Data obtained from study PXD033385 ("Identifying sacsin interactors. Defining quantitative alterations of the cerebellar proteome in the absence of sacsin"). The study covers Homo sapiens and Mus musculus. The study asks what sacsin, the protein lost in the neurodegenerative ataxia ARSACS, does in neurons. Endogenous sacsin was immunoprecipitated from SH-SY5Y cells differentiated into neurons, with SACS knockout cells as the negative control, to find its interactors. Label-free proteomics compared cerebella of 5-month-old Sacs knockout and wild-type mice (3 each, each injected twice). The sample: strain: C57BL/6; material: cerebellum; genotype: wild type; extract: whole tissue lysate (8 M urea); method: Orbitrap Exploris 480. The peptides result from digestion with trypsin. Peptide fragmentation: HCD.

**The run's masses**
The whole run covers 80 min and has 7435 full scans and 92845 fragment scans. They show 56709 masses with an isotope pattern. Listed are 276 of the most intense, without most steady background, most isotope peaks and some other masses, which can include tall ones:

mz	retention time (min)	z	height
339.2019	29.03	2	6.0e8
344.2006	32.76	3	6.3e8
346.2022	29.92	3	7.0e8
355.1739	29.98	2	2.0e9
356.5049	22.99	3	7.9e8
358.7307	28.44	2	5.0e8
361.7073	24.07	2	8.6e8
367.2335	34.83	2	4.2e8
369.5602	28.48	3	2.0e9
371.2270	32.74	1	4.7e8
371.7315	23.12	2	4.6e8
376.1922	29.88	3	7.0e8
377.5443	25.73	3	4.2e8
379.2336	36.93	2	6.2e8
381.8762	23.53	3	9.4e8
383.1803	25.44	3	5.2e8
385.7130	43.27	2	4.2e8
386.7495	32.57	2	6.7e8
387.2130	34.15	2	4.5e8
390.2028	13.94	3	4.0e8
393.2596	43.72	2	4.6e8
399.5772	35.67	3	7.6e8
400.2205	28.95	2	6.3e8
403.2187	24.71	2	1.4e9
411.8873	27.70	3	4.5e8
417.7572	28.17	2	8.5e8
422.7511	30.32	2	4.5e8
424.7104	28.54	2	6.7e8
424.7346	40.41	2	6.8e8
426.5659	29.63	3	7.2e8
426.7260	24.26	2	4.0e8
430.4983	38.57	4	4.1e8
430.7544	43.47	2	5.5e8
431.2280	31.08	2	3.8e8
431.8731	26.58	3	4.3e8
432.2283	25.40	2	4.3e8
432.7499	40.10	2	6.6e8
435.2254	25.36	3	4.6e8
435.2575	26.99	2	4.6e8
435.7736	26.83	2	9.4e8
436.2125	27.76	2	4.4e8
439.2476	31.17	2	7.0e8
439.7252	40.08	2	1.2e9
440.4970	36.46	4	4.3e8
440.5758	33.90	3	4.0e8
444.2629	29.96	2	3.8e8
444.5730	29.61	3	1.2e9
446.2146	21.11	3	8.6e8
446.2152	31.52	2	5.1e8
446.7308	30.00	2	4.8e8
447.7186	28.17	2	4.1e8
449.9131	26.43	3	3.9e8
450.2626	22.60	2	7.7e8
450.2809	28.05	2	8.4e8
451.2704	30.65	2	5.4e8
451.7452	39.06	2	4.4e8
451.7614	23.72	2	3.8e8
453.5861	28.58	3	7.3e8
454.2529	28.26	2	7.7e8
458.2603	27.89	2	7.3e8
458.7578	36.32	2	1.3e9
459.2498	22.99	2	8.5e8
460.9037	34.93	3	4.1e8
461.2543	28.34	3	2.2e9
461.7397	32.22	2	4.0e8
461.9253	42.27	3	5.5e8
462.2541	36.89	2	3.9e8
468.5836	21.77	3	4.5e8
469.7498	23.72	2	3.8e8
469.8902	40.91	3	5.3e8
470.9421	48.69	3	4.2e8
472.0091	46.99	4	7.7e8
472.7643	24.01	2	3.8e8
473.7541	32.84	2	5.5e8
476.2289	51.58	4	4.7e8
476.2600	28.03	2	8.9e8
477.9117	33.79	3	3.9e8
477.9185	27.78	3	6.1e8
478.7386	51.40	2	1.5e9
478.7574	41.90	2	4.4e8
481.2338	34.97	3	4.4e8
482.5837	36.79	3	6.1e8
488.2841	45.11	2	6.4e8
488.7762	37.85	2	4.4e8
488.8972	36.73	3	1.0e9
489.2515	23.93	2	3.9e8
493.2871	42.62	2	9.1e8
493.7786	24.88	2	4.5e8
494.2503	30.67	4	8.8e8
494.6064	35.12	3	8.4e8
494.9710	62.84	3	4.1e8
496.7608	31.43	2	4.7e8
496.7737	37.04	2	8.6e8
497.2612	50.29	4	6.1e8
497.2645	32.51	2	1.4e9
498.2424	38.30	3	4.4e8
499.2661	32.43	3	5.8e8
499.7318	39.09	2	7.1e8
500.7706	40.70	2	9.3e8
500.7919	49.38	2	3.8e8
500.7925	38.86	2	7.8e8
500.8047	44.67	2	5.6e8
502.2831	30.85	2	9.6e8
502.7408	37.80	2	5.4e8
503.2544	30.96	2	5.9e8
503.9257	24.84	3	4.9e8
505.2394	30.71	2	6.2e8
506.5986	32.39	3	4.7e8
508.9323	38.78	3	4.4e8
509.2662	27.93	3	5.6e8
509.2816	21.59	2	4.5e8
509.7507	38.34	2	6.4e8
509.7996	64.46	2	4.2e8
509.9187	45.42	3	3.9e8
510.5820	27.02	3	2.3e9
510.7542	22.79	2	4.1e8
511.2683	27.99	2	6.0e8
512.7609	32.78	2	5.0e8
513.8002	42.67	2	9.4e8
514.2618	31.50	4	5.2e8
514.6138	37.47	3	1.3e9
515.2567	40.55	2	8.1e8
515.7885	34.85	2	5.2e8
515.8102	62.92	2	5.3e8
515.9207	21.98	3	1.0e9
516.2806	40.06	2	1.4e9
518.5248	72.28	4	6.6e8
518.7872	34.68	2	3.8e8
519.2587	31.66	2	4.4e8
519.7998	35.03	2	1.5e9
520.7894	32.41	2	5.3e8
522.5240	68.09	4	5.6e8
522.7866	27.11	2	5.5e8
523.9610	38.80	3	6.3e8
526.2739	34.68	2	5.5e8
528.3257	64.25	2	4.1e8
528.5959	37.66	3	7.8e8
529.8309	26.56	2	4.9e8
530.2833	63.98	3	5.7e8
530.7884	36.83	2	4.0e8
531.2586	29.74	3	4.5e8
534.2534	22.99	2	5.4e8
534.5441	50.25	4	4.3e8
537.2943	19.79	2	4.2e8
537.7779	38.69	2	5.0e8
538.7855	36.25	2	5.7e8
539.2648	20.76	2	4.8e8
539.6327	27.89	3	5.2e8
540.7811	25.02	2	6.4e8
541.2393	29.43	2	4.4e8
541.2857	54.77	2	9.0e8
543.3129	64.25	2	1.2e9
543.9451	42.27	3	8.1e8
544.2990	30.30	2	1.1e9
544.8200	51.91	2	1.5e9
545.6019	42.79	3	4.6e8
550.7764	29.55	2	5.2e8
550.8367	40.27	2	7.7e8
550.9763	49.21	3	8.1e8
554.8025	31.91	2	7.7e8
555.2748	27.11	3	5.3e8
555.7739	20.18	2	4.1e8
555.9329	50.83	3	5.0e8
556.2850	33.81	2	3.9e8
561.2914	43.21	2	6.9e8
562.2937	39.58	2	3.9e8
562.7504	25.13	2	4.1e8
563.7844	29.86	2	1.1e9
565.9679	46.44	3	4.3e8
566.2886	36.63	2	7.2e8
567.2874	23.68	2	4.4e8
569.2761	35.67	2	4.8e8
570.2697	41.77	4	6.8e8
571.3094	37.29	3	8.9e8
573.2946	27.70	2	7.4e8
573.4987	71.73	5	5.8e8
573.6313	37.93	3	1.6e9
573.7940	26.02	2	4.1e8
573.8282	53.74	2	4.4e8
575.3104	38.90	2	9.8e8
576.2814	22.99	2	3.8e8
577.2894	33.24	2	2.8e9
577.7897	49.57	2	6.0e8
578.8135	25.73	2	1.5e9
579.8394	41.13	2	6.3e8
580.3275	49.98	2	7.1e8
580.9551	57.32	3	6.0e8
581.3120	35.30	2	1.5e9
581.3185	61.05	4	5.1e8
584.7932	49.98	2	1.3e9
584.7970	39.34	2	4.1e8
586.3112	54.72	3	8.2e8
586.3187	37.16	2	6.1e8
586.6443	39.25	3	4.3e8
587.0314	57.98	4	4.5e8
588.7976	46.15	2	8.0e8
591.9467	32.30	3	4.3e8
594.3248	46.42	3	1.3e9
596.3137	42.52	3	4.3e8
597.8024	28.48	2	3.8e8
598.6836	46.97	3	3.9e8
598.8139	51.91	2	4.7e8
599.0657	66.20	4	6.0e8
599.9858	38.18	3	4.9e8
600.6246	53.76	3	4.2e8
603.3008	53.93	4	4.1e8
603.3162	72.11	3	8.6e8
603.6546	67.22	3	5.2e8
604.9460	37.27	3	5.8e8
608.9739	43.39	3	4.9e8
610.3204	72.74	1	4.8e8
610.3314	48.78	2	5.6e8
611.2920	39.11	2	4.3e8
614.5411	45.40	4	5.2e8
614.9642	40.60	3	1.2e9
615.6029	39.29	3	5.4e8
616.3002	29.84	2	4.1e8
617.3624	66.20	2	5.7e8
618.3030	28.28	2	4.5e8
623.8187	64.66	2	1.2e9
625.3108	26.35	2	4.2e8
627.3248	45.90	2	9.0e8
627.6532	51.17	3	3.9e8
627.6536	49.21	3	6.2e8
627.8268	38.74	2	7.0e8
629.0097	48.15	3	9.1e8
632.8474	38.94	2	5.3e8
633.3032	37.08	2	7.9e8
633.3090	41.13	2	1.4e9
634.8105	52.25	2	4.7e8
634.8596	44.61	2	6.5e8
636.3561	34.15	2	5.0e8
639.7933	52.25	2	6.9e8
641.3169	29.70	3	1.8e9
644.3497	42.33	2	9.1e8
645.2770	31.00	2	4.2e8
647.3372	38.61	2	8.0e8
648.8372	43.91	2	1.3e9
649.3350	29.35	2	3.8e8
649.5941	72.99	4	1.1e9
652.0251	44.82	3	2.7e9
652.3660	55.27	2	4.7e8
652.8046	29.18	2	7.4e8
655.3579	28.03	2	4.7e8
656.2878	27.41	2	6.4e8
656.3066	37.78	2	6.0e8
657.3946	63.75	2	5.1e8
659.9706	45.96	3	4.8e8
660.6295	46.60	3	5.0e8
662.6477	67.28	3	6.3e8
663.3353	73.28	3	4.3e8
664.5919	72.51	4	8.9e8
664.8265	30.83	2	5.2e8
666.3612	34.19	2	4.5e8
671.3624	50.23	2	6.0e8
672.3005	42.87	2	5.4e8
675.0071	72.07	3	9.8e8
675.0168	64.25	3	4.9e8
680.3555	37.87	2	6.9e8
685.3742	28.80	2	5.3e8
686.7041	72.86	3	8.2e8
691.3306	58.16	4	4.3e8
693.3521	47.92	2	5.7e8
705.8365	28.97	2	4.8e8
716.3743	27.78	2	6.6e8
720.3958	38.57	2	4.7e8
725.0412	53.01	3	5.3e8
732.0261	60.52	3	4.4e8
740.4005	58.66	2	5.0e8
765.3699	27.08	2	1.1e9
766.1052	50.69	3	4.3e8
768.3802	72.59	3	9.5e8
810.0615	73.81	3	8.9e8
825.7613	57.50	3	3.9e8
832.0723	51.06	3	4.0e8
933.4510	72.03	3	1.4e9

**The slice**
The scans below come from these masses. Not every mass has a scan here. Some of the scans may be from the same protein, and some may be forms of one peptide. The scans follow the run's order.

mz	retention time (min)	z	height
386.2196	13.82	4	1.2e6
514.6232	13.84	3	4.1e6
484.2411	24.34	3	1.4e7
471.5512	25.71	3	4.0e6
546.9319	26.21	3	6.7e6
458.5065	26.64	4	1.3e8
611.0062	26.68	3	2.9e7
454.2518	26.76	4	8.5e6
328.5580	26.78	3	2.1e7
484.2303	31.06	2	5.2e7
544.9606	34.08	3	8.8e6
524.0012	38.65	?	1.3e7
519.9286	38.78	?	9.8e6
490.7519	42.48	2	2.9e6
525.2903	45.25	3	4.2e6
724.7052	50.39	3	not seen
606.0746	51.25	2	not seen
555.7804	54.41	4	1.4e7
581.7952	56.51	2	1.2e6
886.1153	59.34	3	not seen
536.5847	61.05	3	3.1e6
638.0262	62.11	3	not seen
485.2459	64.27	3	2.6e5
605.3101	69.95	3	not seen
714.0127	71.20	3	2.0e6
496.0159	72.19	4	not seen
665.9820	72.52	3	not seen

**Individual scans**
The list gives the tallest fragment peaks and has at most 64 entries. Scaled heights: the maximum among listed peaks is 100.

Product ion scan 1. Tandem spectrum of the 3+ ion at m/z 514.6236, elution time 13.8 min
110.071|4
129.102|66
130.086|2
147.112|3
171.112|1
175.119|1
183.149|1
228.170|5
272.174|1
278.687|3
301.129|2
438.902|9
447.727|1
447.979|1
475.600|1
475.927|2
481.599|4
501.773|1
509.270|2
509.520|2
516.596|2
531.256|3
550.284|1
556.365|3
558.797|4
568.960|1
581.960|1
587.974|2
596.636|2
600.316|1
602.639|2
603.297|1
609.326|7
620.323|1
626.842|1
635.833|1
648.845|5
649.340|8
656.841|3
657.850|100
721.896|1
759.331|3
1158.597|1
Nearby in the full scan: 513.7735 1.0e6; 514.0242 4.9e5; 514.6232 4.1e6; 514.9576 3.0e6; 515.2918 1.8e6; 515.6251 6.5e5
ID: VKPTNSMIDRKPR (prob. 99%)
Assigned peaks: 175.119 (y1 +R), 272.174 (y2 +P), 556.365 (y4 +RK), 278.687 (y4^2+), 501.773 (y8^2+), 558.797 (y9^2+ +N), 609.326 (y10^2+ +T), 657.850 (y11^2+ +P), 438.902 (y11^3+), 721.896 (y12^2+ +K), 481.599 (y12^3+), 228.170 (b2 +VK), 550.284 (y9-17^2+), 600.316 (y10-18^2+), 648.845 (y11-18^2+), 649.340 (y11-17^2+), 626.842 (b11-18^2+)

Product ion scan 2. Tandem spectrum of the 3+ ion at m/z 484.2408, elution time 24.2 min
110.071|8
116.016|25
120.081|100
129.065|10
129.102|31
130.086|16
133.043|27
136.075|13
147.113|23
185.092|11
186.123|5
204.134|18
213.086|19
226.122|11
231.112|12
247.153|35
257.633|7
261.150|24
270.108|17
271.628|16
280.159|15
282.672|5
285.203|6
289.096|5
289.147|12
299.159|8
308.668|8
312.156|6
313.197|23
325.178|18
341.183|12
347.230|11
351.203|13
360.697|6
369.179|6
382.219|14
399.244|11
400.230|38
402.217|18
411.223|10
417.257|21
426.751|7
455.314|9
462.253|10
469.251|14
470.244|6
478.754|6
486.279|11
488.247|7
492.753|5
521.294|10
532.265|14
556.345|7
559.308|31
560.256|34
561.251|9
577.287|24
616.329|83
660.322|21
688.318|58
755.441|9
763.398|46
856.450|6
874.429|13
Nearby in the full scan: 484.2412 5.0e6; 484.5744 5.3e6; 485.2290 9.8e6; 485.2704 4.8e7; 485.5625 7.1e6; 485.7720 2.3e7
ID: RGVSC(cam)QFGPDVTK (prob. 99%)
Assigned peaks: 147.113 (y1 +K), 347.230 (y3 +VT), 462.253 (y4 +D), 559.308 (y5 +P), 280.159 (y5^2+), 616.329 (y6 +G), 308.668 (y6^2+), 763.398 (y7 +F), 313.197 (b3 +RGV), 400.230 (b4 +S), 560.256 (b5 +C(cam)), 688.318 (b6 +Q), 129.102 (y1-18), 130.086 (y1-17), 874.429 (y8-17), 561.251 (y10-17^2+), 382.219 (b4-18), 271.628 (b5-18^2+), 285.203 (a3), 532.265 (a5), 660.322 (a6), 185.092 (internal-PD-28), 213.086 (internal-PD), 270.108 (internal-GPD), 289.096 (internal-C(cam)Q), 312.156 (internal-PDV), 369.179 (internal-GPDV), 120.081 (imm(F)), 133.043 (imm(C(cam)))

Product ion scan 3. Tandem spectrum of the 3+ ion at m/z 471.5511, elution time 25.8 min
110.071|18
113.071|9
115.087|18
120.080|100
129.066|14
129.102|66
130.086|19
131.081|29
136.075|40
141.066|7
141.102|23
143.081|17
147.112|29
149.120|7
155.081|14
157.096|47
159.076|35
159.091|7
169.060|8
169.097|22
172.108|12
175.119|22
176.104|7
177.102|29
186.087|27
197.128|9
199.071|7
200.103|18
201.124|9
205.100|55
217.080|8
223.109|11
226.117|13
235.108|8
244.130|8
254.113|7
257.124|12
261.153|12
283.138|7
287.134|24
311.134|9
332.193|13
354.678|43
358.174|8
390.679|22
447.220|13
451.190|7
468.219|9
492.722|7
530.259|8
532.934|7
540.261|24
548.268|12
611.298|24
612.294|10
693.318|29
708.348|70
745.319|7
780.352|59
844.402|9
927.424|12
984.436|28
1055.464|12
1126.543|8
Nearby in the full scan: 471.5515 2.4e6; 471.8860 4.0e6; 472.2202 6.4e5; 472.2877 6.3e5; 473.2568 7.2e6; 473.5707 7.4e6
ID: unassigned

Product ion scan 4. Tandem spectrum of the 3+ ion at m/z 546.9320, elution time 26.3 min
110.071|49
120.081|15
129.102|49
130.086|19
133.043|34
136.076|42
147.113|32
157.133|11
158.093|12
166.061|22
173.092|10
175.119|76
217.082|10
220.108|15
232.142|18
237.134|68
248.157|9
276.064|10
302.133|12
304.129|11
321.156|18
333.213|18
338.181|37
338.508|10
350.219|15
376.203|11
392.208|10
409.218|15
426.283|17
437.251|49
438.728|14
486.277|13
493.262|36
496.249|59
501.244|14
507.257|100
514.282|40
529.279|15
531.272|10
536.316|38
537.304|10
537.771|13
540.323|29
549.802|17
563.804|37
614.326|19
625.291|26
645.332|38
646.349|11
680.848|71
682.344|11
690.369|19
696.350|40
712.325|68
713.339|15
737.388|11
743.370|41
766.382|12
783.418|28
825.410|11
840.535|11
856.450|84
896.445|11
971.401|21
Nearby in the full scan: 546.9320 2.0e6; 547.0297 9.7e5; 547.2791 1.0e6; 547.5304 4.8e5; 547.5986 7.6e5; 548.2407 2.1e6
ID: VRGLNQDC(cam)C(cam)VVYR (prob. 99%)
Assigned peaks: 175.119 (y1 +R), 338.181 (y2 +Y), 437.251 (y3 +V), 536.316 (y4 +V), 696.350 (y5 +C(cam)), 971.401 (y7 +DC(cam)), 426.283 (b4), 540.323 (b5 +N), 783.418 (b7 +QD), 392.208 (b7^2+), 158.093 (y1-17), 321.156 (y2-17), 120.081 (b2-17^2+), 766.382 (b7-17), 133.043 (imm(C(cam))), 136.076 (imm(Y))
Probably mixed in: VHIEIGPDGR/2 at m/z 546.79, with 232.142 (y2), 237.134 (b2), 350.219 (b3), 501.244 (y5), 614.326 (y6), 743.370 (y7), 856.450 (y8)

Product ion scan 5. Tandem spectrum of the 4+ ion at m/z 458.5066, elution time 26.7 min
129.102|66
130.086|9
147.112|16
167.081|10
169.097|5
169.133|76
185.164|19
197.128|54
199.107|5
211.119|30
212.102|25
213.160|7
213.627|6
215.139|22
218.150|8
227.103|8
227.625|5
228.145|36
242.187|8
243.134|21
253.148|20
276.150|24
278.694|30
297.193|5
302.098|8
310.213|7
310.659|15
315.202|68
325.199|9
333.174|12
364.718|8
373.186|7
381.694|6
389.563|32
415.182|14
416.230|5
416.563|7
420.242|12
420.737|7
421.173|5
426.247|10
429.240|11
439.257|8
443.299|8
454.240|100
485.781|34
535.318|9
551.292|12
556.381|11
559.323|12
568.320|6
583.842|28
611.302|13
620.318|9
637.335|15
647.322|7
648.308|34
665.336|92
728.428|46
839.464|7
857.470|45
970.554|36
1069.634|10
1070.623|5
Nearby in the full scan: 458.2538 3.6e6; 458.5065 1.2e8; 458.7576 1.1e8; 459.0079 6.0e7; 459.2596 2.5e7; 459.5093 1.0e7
ID: ARPEPNPVIEGDLKPAK (prob. 99%)
Assigned peaks: 147.112 (y1 +K), 218.150 (y2 +A), 315.202 (y3 +P), 443.299 (y4 +K), 556.381 (y5 +L), 278.694 (y5^2+), 728.428 (y7 +GD), 364.718 (y7^2+), 857.470 (y8 +E), 429.240 (y8^2+), 970.554 (y9 +I), 485.781 (y9^2+), 1069.634 (y10 +V), 535.318 (y10^2+), 583.842 (y11^2+ +P), 389.563 (y11^3+), 228.145 (b2 +AR), 325.199 (b3 +P), 454.240 (b4 +E), 227.625 (b4^2+), 551.292 (b5 +P), 276.150 (b5^2+), 665.336 (b6 +N), 333.174 (b6^2+), 381.694 (b7^2+ +P), 129.102 (y1-18), 130.086 (y1-17), 297.193 (y3-18), 839.464 (y8-18), 211.119 (b2-17), 647.322 (b6-18), 648.308 (b6-17), 373.186 (b7-17^2+), 426.247 (a4), 169.097 (internal-PA), 169.133 (internal-PV-28), 185.164 (internal-VI-28), 197.128 (internal-PV), 199.107 (internal-PE-28), 212.102 (internal-PN), 213.160 (internal-VI), 215.139 (internal-IE-28), 227.103 (internal-PE), 242.187 (internal-LK), 243.134 (internal-IE), 302.098 (internal-EGD), 310.213 (internal-PVI), 415.182 (internal-IEGD), 439.257 (internal-PVIE), 611.302 (internal-PVIEGD)

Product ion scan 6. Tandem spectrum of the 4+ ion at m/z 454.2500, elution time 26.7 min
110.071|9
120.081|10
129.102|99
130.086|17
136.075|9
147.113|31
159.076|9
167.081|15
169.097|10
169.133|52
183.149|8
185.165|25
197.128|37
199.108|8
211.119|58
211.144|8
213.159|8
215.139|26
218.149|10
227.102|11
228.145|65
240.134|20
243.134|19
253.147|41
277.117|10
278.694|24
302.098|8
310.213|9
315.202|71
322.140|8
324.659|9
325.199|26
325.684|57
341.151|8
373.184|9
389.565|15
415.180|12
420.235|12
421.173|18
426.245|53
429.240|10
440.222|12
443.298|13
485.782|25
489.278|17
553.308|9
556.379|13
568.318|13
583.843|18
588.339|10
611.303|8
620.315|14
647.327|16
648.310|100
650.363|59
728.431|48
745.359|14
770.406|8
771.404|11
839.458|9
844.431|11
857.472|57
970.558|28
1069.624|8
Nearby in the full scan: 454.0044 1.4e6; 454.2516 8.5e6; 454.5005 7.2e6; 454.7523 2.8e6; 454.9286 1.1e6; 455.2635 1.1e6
Compared with scan 5, this peptide measures about 17.03 Da lighter. Shared peaks include that scan's y7, y8, y8^2+, y9, y9^2+, y10, y11^2+ and y11^3+. Shifted by that mass, divided by the ion's charge: that scan's b6 to 648.310, b6^2+ to 324.659, b7^2+ to 373.184.
ID: ARPEPN(-nh3)PVIEGDLKPAK (prob. 70%); or something else (prob. 30%)
Assigned peaks: 147.113 (y1 +K), 218.149 (y2 +A), 315.202 (y3 +P), 443.298 (y4 +K), 556.379 (y5 +L), 278.694 (y5^2+), 728.431 (y7 +GD), 857.472 (y8 +E), 429.240 (y8^2+), 970.558 (y9 +I), 485.782 (y9^2+), 1069.624 (y10 +V), 583.843 (y11^2+ +P), 389.565 (y11^3+), 228.145 (b2 +AR), 325.199 (b3 +P), 648.310 (b6 +EPN(-nh3)), 324.659 (b6^2+), 745.359 (b7 +P), 373.184 (b7^2+), 844.431 (b8 +V), 129.102 (y1-18), 130.086 (y1-17), 839.458 (y8-18), 420.235 (y8-18^2+), 211.119 (b2-17), 620.315 (a6), 169.097 (internal-PA), 169.133 (internal-PV-28), 185.165 (internal-VI-28), 197.128 (internal-PV), 199.108 (internal-PE-28), 213.159 (internal-VI), 215.139 (internal-IE-28), 227.102 (internal-PE), 243.134 (internal-IE), 302.098 (internal-EGD), 310.213 (internal-PVI), 415.180 (internal-IEGD), 421.173 (internal-PEPN(-nh3)), 611.303 (internal-PVIEGD)

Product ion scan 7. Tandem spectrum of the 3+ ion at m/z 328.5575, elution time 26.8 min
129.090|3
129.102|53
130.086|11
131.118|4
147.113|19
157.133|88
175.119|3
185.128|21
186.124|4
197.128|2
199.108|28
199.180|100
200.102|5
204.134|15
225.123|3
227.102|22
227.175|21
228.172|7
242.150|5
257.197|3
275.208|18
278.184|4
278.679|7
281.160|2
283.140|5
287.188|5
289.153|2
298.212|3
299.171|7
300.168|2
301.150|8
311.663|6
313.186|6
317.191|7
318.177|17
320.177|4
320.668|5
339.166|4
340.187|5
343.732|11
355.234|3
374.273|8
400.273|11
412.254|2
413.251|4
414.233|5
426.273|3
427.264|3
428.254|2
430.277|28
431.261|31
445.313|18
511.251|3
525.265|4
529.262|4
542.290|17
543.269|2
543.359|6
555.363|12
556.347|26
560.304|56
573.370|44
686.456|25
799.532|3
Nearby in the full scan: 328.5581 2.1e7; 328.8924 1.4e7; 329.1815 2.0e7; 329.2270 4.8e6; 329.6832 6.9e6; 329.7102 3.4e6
ID: ALLIQAVKK (prob. 99%)
Assigned peaks: 147.113 (y1 +K), 275.208 (y2 +K), 374.273 (y3 +V), 445.313 (y4 +A), 573.370 (y5 +Q), 287.188 (y5^2+), 686.456 (y6 +I), 343.732 (y6^2+), 799.532 (y7 +L), 400.273 (y7^2+), 185.128 (b2 +AL), 298.212 (b3 +L), 129.102 (y1-18), 130.086 (y1-17), 257.197 (y2-18), 556.347 (y5-17), 278.679 (y5-17^2+), 157.133 (a2), 299.171 (internal-QAV), 313.186 (internal-IQA), 355.234 (internal-LIQ), 412.254 (internal-IQAV), 426.273 (internal-LIQA), 427.264 (internal-QAVK)

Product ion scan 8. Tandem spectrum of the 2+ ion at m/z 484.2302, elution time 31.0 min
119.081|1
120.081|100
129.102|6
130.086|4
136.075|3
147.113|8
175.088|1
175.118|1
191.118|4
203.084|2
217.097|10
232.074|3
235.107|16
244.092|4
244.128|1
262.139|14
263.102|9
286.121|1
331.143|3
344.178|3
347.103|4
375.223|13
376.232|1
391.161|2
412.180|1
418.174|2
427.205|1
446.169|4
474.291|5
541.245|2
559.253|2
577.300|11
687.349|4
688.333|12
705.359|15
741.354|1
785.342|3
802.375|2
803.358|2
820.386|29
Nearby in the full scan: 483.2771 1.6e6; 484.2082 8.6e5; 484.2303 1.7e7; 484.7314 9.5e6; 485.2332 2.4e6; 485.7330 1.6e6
ID: FDQCVLDK (prob. 99%)
Assigned peaks: 147.113 (y1 +K), 262.139 (y2 +D), 375.223 (y3 +L), 474.291 (y4 +V), 577.300 (y5 +C), 705.359 (y6 +Q), 820.386 (y7 +D), 263.102 (b2 +FD), 391.161 (b3 +Q), 129.102 (y1-18), 130.086 (y1-17), 244.128 (y2-18), 687.349 (y6-18), 688.333 (y6-17), 344.178 (y6-18^2+), 802.375 (y7-18), 803.358 (y7-17), 235.107 (a2), 175.088 (internal-CV-28), 203.084 (internal-CV), 232.074 (internal-QC), 244.092 (internal-DQ), 331.143 (internal-QCV), 347.103 (internal-DQC), 446.169 (internal-DQCV), 120.081 (imm(F))

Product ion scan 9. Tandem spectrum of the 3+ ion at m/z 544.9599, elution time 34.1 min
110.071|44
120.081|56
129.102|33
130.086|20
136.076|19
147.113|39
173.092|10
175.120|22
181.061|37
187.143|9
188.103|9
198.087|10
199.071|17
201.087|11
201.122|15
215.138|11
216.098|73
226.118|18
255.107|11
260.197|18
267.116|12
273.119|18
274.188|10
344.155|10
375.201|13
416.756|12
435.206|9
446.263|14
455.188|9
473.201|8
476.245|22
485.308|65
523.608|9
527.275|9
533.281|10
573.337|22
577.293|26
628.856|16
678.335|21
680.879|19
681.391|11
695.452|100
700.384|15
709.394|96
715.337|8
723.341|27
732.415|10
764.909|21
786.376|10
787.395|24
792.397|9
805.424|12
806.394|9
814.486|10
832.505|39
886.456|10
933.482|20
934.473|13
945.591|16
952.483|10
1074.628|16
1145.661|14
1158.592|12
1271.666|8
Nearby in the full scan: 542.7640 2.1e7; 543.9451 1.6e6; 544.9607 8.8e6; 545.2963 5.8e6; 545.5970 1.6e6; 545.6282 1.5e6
ID: SQGSQAELHPLPQLK (prob. 99%)
Assigned peaks: 147.113 (y1 +K), 260.197 (y2 +L), 485.308 (y4 +PQ), 832.505 (y7 +HPL), 416.756 (y7^2+), 945.591 (y8 +L), 1074.628 (y9 +E), 1145.661 (y10 +A), 573.337 (y10^2+), 680.879 (y12^2+ +SQ), 709.394 (y13^2+ +G), 216.098 (b2 +SQ), 273.119 (b3 +G), 129.102 (y1-18), 130.086 (y1-17), 628.856 (y11-17^2+), 700.384 (y13-18^2+), 764.909 (y14-17^2+), 198.087 (b2-18), 199.071 (b2-17), 255.107 (b3-18), 678.335 (b13-18^2+), 188.103 (a2), 173.092 (internal-AE-28), 201.087 (internal-AE), 226.118 (internal-PQ), 344.155 (internal-GSQA), 110.071 (imm(H))

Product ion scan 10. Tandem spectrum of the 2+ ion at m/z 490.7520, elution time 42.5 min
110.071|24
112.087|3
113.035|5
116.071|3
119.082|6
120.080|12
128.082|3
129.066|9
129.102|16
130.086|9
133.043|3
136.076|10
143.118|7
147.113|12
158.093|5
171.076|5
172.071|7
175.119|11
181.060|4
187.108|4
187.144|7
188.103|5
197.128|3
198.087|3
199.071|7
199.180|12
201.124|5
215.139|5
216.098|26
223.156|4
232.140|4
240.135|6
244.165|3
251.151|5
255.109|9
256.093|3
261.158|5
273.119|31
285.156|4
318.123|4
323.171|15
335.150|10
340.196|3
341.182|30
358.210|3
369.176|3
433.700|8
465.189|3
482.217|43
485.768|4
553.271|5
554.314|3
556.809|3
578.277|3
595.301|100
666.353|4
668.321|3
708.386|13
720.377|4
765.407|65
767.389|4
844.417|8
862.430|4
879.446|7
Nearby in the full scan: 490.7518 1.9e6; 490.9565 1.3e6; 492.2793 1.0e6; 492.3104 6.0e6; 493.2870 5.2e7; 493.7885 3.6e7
ID: TNGILFCGR (prob. 99%)
Assigned peaks: 175.119 (y1 +R), 232.140 (y2 +G), 335.150 (y3 +C), 482.217 (y4 +F), 595.301 (y5 +L), 708.386 (y6 +I), 765.407 (y7 +G), 879.446 (y8 +N), 216.098 (b2 +TN), 273.119 (b3 +G), 158.093 (y1-17), 318.123 (y3-17), 465.189 (y4-17), 578.277 (y5-17), 862.430 (y8-17), 198.087 (b2-18), 199.071 (b2-17), 255.109 (b3-18), 256.093 (b3-17), 369.176 (b4-17), 188.103 (a2), 172.071 (internal-NG), 261.158 (internal-LF), 285.156 (internal-NGI), 112.087 (imm(R-17)), 120.080 (imm(F))

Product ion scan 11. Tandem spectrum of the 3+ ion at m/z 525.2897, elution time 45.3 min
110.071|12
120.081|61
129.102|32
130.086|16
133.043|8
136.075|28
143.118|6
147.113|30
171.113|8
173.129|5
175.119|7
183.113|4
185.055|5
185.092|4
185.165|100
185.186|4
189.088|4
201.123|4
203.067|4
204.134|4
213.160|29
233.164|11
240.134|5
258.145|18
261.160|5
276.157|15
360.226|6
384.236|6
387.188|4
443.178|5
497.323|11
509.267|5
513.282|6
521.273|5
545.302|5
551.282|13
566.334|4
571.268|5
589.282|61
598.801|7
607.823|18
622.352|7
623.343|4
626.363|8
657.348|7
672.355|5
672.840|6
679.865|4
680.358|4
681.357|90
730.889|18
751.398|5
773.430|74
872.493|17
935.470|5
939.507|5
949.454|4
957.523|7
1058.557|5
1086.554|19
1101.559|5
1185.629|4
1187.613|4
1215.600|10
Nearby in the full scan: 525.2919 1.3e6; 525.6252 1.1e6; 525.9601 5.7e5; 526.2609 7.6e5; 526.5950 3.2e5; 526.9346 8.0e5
ID: LVFLLRQDPSEEK (prob. 99%)
Assigned peaks: 147.113 (y1 +K), 276.157 (y2 +E), 589.282 (y5 +PSE), 1101.559 (y9), 551.282 (y9^2+), 607.823 (y10^2+ +L), 681.357 (y11^2+ +F), 730.889 (y12^2+ +V), 213.160 (b2 +LV), 360.226 (b3 +F), 129.102 (y1-18), 130.086 (y1-17), 258.145 (y2-18), 387.188 (y3-18), 571.268 (y5-18), 672.355 (y11-18^2+), 672.840 (y11-17^2+), 185.165 (a2), 185.092 (internal-PS), 233.164 (internal-FL-28), 261.160 (internal-FL), 443.178 (internal-PSEE), 513.282 (internal-LRQD), 120.081 (imm(F))

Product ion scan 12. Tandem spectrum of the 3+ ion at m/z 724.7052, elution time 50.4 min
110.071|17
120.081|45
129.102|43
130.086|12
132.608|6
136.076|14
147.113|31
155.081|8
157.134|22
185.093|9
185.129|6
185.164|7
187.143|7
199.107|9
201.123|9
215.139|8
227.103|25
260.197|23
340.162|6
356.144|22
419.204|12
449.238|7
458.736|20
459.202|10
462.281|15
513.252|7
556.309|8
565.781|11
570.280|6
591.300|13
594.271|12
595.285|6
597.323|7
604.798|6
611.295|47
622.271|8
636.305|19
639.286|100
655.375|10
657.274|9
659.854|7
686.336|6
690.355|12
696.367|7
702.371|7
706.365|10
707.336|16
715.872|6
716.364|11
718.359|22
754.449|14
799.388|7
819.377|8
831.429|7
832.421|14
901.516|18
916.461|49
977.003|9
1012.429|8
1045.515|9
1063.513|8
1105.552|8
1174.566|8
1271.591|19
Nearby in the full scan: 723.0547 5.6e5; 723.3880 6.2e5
ID: IKNEAVVFPEEPEVSEDLK (prob. 99%)
Assigned peaks: 147.113 (y1 +K), 260.197 (y2 +L), 591.300 (y5 +SED), 916.461 (y8 +PEV), 458.736 (y8^2+), 1045.515 (y9 +E), 1271.591 (y11 +PE), 636.305 (y11^2+), 556.309 (b5), 655.375 (b6 +V), 754.449 (b7 +V), 901.516 (b8 +F), 129.102 (y1-18), 130.086 (y1-17), 356.144 (internal-PEE), 657.274 (internal-PEVSED), 120.081 (imm(F))

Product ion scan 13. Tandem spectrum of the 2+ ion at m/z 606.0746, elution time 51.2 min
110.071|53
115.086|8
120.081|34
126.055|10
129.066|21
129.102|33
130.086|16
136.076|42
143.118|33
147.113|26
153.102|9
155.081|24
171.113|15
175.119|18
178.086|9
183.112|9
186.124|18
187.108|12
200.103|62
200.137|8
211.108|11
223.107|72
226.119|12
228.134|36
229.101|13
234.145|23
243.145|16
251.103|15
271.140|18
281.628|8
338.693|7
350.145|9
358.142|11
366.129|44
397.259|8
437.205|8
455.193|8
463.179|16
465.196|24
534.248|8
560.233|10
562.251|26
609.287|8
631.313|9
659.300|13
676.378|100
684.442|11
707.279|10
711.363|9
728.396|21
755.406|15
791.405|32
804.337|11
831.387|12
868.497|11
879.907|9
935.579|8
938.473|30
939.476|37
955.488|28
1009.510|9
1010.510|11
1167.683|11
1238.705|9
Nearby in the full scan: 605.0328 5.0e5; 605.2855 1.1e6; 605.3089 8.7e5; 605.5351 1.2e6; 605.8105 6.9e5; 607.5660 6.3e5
ID: no confident match
Some peaks fit a peptide that may have been co-isolated: SYDVPPPPMEPDHPFYSNISK/4 at m/z 605.03, with 147.113 (y1), 234.145 (y2), 251.103 (b2), 366.129 (b3), 465.196 (b4), 562.251 (b5), 659.300 (b6), 711.363 (y6), 955.488 (y8)

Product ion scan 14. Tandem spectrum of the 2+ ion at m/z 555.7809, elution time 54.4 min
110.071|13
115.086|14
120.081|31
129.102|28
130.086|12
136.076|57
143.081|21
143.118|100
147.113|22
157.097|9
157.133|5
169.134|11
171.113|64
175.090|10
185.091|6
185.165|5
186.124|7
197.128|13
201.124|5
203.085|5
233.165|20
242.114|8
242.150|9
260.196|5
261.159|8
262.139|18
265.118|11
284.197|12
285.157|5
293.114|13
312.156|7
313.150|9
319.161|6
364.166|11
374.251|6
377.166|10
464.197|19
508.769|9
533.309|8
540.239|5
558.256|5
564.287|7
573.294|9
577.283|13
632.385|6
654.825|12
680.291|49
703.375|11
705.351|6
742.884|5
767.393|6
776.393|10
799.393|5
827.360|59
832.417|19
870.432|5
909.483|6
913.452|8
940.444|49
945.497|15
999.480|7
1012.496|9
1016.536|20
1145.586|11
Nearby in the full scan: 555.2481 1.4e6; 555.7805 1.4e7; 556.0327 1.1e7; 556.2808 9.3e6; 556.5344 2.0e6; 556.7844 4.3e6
ID: AVLFCLSDDK (prob. 90%)
Assigned peaks: 147.113 (y1 +K), 262.139 (y2 +D), 377.166 (y3 +D), 464.197 (y4 +S), 577.283 (y5 +L), 680.291 (y6 +C), 827.360 (y7 +F), 940.444 (y8 +L), 171.113 (b2 +AV), 284.197 (b3 +L), 129.102 (y1-18), 130.086 (y1-17), 143.118 (a2), 201.124 (internal-LS), 233.165 (internal-LF-28), 261.159 (internal-LF), 364.166 (internal-LFC), 120.081 (imm(F))

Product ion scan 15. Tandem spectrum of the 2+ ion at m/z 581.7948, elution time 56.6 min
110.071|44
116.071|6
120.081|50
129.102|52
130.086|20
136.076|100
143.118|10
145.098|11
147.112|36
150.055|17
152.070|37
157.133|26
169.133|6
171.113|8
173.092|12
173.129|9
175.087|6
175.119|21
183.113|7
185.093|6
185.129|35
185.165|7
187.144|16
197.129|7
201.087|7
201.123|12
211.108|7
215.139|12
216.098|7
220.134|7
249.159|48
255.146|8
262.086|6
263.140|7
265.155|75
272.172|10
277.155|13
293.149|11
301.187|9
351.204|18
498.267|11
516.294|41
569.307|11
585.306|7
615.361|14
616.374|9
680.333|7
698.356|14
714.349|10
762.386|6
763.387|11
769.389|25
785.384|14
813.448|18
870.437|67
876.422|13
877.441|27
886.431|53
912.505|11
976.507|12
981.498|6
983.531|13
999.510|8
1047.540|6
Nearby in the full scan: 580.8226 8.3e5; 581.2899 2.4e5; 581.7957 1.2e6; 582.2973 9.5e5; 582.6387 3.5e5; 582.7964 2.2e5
ID: YLTAESFGFK (prob. 90%)
Assigned peaks: 147.112 (y1 +K), 351.204 (y3 +GF), 498.267 (y4 +F), 585.306 (y5 +S), 293.149 (y5^2+), 714.349 (y6 +E), 785.384 (y7 +A), 886.431 (y8 +T), 999.510 (y9 +L), 277.155 (b2 +YL), 129.102 (y1-18), 130.086 (y1-17), 981.498 (y9-18), 249.159 (a2), 120.081 (imm(F)), 136.076 (imm(Y))

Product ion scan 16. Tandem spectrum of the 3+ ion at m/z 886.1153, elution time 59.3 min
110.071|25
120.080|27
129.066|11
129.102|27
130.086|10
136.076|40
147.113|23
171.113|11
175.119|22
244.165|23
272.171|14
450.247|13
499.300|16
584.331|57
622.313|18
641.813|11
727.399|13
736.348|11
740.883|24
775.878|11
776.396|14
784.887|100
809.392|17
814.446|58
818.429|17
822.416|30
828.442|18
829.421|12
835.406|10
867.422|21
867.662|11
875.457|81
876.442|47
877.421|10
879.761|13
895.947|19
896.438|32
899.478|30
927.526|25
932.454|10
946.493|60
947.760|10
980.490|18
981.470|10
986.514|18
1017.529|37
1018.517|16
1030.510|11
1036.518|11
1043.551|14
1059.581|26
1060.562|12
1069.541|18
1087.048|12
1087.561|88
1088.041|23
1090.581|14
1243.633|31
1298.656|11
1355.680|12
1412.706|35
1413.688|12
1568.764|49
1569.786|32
ID: ARGLWPFASTPGGGGPEAAGSEQSLVR with an M+1 precursor (prob. 99%)
Assigned peaks: 175.119 (y1 +R), 818.429 (y7), 875.457 (y8 +G), 946.493 (y9 +A), 1017.529 (y10 +A), 1243.633 (y12 +PE), 622.313 (y12^2+), 736.348 (y16^2+), 1568.764 (y17 +P), 784.887 (y17^2+), 835.406 (y18^2+ +T), 1036.518 (y22^2+), 584.331 (b5), 828.442 (b7 +PF), 899.478 (b8 +A), 450.247 (b8^2+), 986.514 (b9 +S), 1087.561 (b10 +T), 1298.656 (b13 +PGG), 1355.680 (b14 +G), 1412.706 (b15 +G), 641.813 (y13-18^2+), 775.878 (y17-18^2+), 1069.541 (b10-18), 879.761 (precursor-18^3+), 129.066 (internal-AG), 171.113 (internal-GL), 120.080 (imm(F))

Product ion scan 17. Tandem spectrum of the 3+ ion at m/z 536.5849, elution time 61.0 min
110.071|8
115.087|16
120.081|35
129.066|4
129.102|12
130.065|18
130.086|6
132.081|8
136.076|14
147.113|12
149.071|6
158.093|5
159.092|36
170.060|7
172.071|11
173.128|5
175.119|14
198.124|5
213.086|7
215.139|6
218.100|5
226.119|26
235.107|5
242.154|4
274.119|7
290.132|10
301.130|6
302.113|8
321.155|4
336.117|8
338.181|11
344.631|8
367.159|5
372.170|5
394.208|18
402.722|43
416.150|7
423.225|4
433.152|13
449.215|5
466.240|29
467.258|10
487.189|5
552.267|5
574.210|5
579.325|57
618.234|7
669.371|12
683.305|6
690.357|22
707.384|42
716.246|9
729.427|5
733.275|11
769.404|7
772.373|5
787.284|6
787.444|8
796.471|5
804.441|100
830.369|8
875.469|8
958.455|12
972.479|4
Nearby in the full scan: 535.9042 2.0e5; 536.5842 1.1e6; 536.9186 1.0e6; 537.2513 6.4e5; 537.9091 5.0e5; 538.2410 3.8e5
ID: WMDWNAPQIQYR (prob. 99%)
Assigned peaks: 175.119 (y1 +R), 338.181 (y2 +Y), 466.240 (y3 +Q), 579.325 (y4 +I), 707.384 (y5 +Q), 804.441 (y6 +P), 402.722 (y6^2+), 875.469 (y7 +A), 433.152 (b3 +WMD), 733.275 (b5 +WN), 158.093 (y1-17), 321.155 (y2-17), 449.215 (y3-17), 690.357 (y5-17), 394.208 (y6-17^2+), 716.246 (b5-17), 787.284 (b6-17), 290.132 (a2), 198.124 (internal-PQ-28), 226.119 (internal-PQ), 274.119 (internal-DW-28), 301.130 (internal-WN), 302.113 (internal-DW), 467.258 (internal-PQIQ), 136.076 (imm(Y)), 159.092 (imm(W))

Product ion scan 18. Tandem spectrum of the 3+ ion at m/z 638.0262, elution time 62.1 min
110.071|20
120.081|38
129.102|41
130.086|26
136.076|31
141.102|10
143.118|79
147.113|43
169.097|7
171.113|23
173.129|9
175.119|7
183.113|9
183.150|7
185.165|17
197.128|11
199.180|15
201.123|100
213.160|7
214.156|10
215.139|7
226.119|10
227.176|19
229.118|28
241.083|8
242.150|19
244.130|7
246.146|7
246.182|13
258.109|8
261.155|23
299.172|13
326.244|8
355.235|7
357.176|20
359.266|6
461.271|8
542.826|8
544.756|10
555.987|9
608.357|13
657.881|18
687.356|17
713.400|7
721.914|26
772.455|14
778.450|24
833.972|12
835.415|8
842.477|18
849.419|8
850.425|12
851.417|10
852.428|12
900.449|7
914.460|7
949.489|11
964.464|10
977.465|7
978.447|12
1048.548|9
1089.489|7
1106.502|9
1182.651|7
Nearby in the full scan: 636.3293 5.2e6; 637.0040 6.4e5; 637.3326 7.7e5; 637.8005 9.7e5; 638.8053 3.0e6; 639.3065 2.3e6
ID: DIQIQVMGRVPTISINK (prob. 99%)
Assigned peaks: 147.113 (y1 +K), 261.155 (y2 +N), 461.271 (y4 +SI), 772.455 (y7 +PTI), 542.826 (y10^2+ +GRV), 657.881 (y12^2+ +VM), 721.914 (y13^2+ +Q), 778.450 (y14^2+ +I), 842.477 (y15^2+ +Q), 229.118 (b2 +DI), 357.176 (b3 +Q), 129.102 (y1-18), 130.086 (y1-17), 244.130 (y2-17), 713.400 (y13-17^2+), 833.972 (y15-17^2+), 201.123 (a2), 355.235 (internal-IQI)
Probably mixed in: LLVVYPWTQR/2 at m/z 637.87, with 175.119 (y1), 227.176 (b2), 326.244 (b3), 687.356 (y5), 850.425 (y6), 949.489 (y7)

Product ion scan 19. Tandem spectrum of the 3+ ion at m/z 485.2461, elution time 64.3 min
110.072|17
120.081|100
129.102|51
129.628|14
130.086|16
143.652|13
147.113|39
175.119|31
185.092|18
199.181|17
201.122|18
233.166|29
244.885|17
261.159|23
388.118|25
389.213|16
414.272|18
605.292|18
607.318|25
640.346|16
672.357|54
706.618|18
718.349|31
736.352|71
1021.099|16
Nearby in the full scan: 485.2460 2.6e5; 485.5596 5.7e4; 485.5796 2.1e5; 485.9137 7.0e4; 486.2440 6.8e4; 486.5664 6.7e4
ID: FLQDTIEEM(ox)ALK (prob. 99%)
Assigned peaks: 147.113 (y1 +K), 607.318 (y5), 736.352 (y6 +E), 261.159 (b2 +FL), 389.213 (b3 +Q), 605.292 (b5 +DT), 129.102 (y1-18), 130.086 (y1-17), 414.272 (y4-64), 672.357 (y6-64), 718.349 (y6-18), 233.166 (a2), 120.081 (imm(F))

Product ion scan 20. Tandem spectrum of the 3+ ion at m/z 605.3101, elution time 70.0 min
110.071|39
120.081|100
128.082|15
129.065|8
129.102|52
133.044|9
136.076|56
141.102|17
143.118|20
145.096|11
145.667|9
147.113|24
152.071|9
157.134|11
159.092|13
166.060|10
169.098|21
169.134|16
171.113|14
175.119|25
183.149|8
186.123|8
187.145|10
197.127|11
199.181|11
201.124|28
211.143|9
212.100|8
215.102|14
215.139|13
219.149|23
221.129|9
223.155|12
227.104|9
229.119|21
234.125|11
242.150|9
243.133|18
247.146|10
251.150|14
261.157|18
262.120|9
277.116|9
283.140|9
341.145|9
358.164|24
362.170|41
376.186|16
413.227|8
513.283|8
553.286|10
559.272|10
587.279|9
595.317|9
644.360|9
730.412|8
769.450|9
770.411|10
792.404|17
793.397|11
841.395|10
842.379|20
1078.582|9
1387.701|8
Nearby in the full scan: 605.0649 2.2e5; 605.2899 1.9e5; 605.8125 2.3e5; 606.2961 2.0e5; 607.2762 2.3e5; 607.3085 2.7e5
ID: no confident match

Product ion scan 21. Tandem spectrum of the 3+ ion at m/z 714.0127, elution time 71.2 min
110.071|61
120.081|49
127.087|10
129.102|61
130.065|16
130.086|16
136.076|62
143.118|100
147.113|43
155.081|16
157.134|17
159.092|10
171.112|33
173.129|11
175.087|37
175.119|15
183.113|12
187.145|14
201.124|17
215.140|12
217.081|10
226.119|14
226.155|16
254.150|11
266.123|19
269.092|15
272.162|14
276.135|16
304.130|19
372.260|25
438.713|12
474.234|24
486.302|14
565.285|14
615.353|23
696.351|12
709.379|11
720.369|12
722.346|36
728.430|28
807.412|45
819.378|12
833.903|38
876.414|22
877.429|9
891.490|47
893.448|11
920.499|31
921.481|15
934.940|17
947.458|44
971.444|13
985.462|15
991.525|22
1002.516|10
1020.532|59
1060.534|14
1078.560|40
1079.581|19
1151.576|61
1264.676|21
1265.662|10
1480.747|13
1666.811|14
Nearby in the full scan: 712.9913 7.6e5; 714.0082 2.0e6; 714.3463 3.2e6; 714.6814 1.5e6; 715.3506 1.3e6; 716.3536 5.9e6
ID: GITW(ox)GEDTLMEYLENPKK (prob. 90%)
Assigned peaks: 147.113 (y1 +K), 372.260 (y3 +PK), 486.302 (y4 +N), 615.353 (y5 +E), 728.430 (y6 +L), 891.490 (y7 +Y), 1020.532 (y8 +E), 1151.576 (y9 +M), 1264.676 (y10 +L), 1480.747 (y12 +DT), 1666.811 (y14 +GE), 833.903 (y14^2+), 934.940 (y15^2+ +W(ox)), 985.462 (y16^2+ +T), 171.112 (b2 +GI), 272.162 (b3 +T), 474.234 (b4 +W(ox)), 129.102 (y1-18), 130.086 (y1-17), 1002.516 (y8-18), 254.150 (b3-18), 971.444 (b9-18), 143.118 (a2), 187.145 (internal-IT-28), 215.140 (internal-IT), 217.081 (internal-DT), 226.155 (internal-PK), 276.135 (internal-TW(ox)-28), 304.130 (internal-TW(ox)), 136.076 (imm(Y)), 159.092 (imm(W))

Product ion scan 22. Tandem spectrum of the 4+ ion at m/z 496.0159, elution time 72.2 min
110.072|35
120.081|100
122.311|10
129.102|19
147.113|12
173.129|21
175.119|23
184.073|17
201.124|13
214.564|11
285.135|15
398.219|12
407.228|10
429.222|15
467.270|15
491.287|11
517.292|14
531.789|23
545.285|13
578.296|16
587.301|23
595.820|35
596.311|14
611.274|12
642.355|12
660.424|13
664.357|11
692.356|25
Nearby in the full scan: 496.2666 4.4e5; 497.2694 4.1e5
ID: HFIFFVQEFNLIDRR (prob. 99%)
Assigned peaks: 175.119 (y1 +R), 467.270 (y7^2+), 531.789 (y8^2+ +E), 595.820 (y9^2+ +Q), 285.135 (b2 +HF), 398.219 (b3 +I), 545.285 (b4 +F), 692.356 (b5 +F), 429.222 (y3-17), 587.301 (y9-17^2+), 517.292 (a4), 664.357 (a5), 110.072 (imm(H)), 120.081 (imm(F))

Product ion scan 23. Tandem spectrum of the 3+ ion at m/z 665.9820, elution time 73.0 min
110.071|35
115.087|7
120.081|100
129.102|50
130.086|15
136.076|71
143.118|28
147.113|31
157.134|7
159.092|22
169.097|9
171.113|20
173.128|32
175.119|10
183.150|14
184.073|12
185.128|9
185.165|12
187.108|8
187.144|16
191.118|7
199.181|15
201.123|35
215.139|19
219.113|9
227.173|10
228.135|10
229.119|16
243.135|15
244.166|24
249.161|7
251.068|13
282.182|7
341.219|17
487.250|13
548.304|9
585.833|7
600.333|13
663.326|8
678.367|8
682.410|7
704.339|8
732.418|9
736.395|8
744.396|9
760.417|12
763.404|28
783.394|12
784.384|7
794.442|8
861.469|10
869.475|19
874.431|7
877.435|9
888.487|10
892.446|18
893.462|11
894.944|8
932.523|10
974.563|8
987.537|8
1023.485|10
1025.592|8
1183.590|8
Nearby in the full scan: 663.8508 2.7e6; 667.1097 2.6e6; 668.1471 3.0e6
ID: GITWGEDTLMEYLENPK (prob. 99%)
Assigned peaks: 147.113 (y1 +K), 244.166 (y2 +P), 487.250 (y4 +EN), 600.333 (y5 +L), 763.404 (y6 +Y), 892.446 (y7 +E), 1023.485 (y8 +M), 171.113 (b2 +GI), 129.102 (y1-18), 130.086 (y1-17), 874.431 (y7-18), 143.118 (a2), 136.076 (imm(Y)), 159.092 (imm(W))

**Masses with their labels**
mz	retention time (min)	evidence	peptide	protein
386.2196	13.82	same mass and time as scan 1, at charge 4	VKPTNSMIDRKPR	L1cam
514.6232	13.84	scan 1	VKPTNSMIDRKPR	L1cam
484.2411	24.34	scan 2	RGVSC(cam)QFGPDVTK	Ppp5c
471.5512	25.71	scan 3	not assigned	-
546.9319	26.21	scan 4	VRGLNQDC(cam)C(cam)VVYR	Araf
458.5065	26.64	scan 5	ARPEPNPVIEGDLKPAK	Ndufa8
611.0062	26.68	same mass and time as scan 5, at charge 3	ARPEPNPVIEGDLKPAK	Ndufa8
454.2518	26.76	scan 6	ARPEPN(-nh3)PVIEGDLKPAK (uncertain)	Ndufa8, if the peptide is right
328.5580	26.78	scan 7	ALLIQAVKK	Tprg1l
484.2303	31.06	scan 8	FDQCVLDK	Ndufa8
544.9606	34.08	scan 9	SQGSQAELHPLPQLK	Ppp2r5a
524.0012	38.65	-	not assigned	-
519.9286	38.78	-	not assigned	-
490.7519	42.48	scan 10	TNGILFCGR	Serpinb6
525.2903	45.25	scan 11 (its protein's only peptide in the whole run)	LVFLLRQDPSEEK	Clstn1 (rests on one peptide)
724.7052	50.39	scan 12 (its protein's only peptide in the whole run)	IKNEAVVFPEEPEVSEDLK	Camkk1 (rests on one peptide)
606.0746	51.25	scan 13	not assigned	-
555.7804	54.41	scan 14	AVLFCLSDDK	Cfl2
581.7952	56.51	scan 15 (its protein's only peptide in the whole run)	YLTAESFGFK	Fscn2 (rests on one peptide)
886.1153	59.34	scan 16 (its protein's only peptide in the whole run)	ARGLWPFASTPGGGGPEAAGSEQSLVR with an M+1 precursor	Tusc2 (rests on one peptide)
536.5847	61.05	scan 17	WMDWNAPQIQYR	L1cam
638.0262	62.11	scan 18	DIQIQVMGRVPTISINK	Cap2
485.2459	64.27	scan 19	FLQDTIEEM(ox)ALK	Letm1
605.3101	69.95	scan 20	not assigned	-
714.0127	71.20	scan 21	GITW(ox)GEDTLMEYLENPKK	Cycs
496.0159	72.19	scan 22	HFIFFVQEFNLIDRR	Mob1a (or a close relative)
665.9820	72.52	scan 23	GITWGEDTLMEYLENPK	Cycs

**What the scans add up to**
- Scans 1 and 17: 2 peptides of Neural cell adhesion molecule L1 (L1cam, P11627). These scans cover residues 228-240 and 739-750 of its 1260 residues.
- Scans 5 and 8: 2 peptides of NADH dehydrogenase [ubiquinone] 1 alpha subcomplex subunit 8 (Ndufa8, Q9DCJ5). These scans cover residues 107-114 and 146-162 of its 172 residues. Scan 6 may belong here too.
- Scans 21 and 23: 2 peptides of Cytochrome c, somatic (Cycs, P62897). These scans cover residues 57-74 of its 105 residues.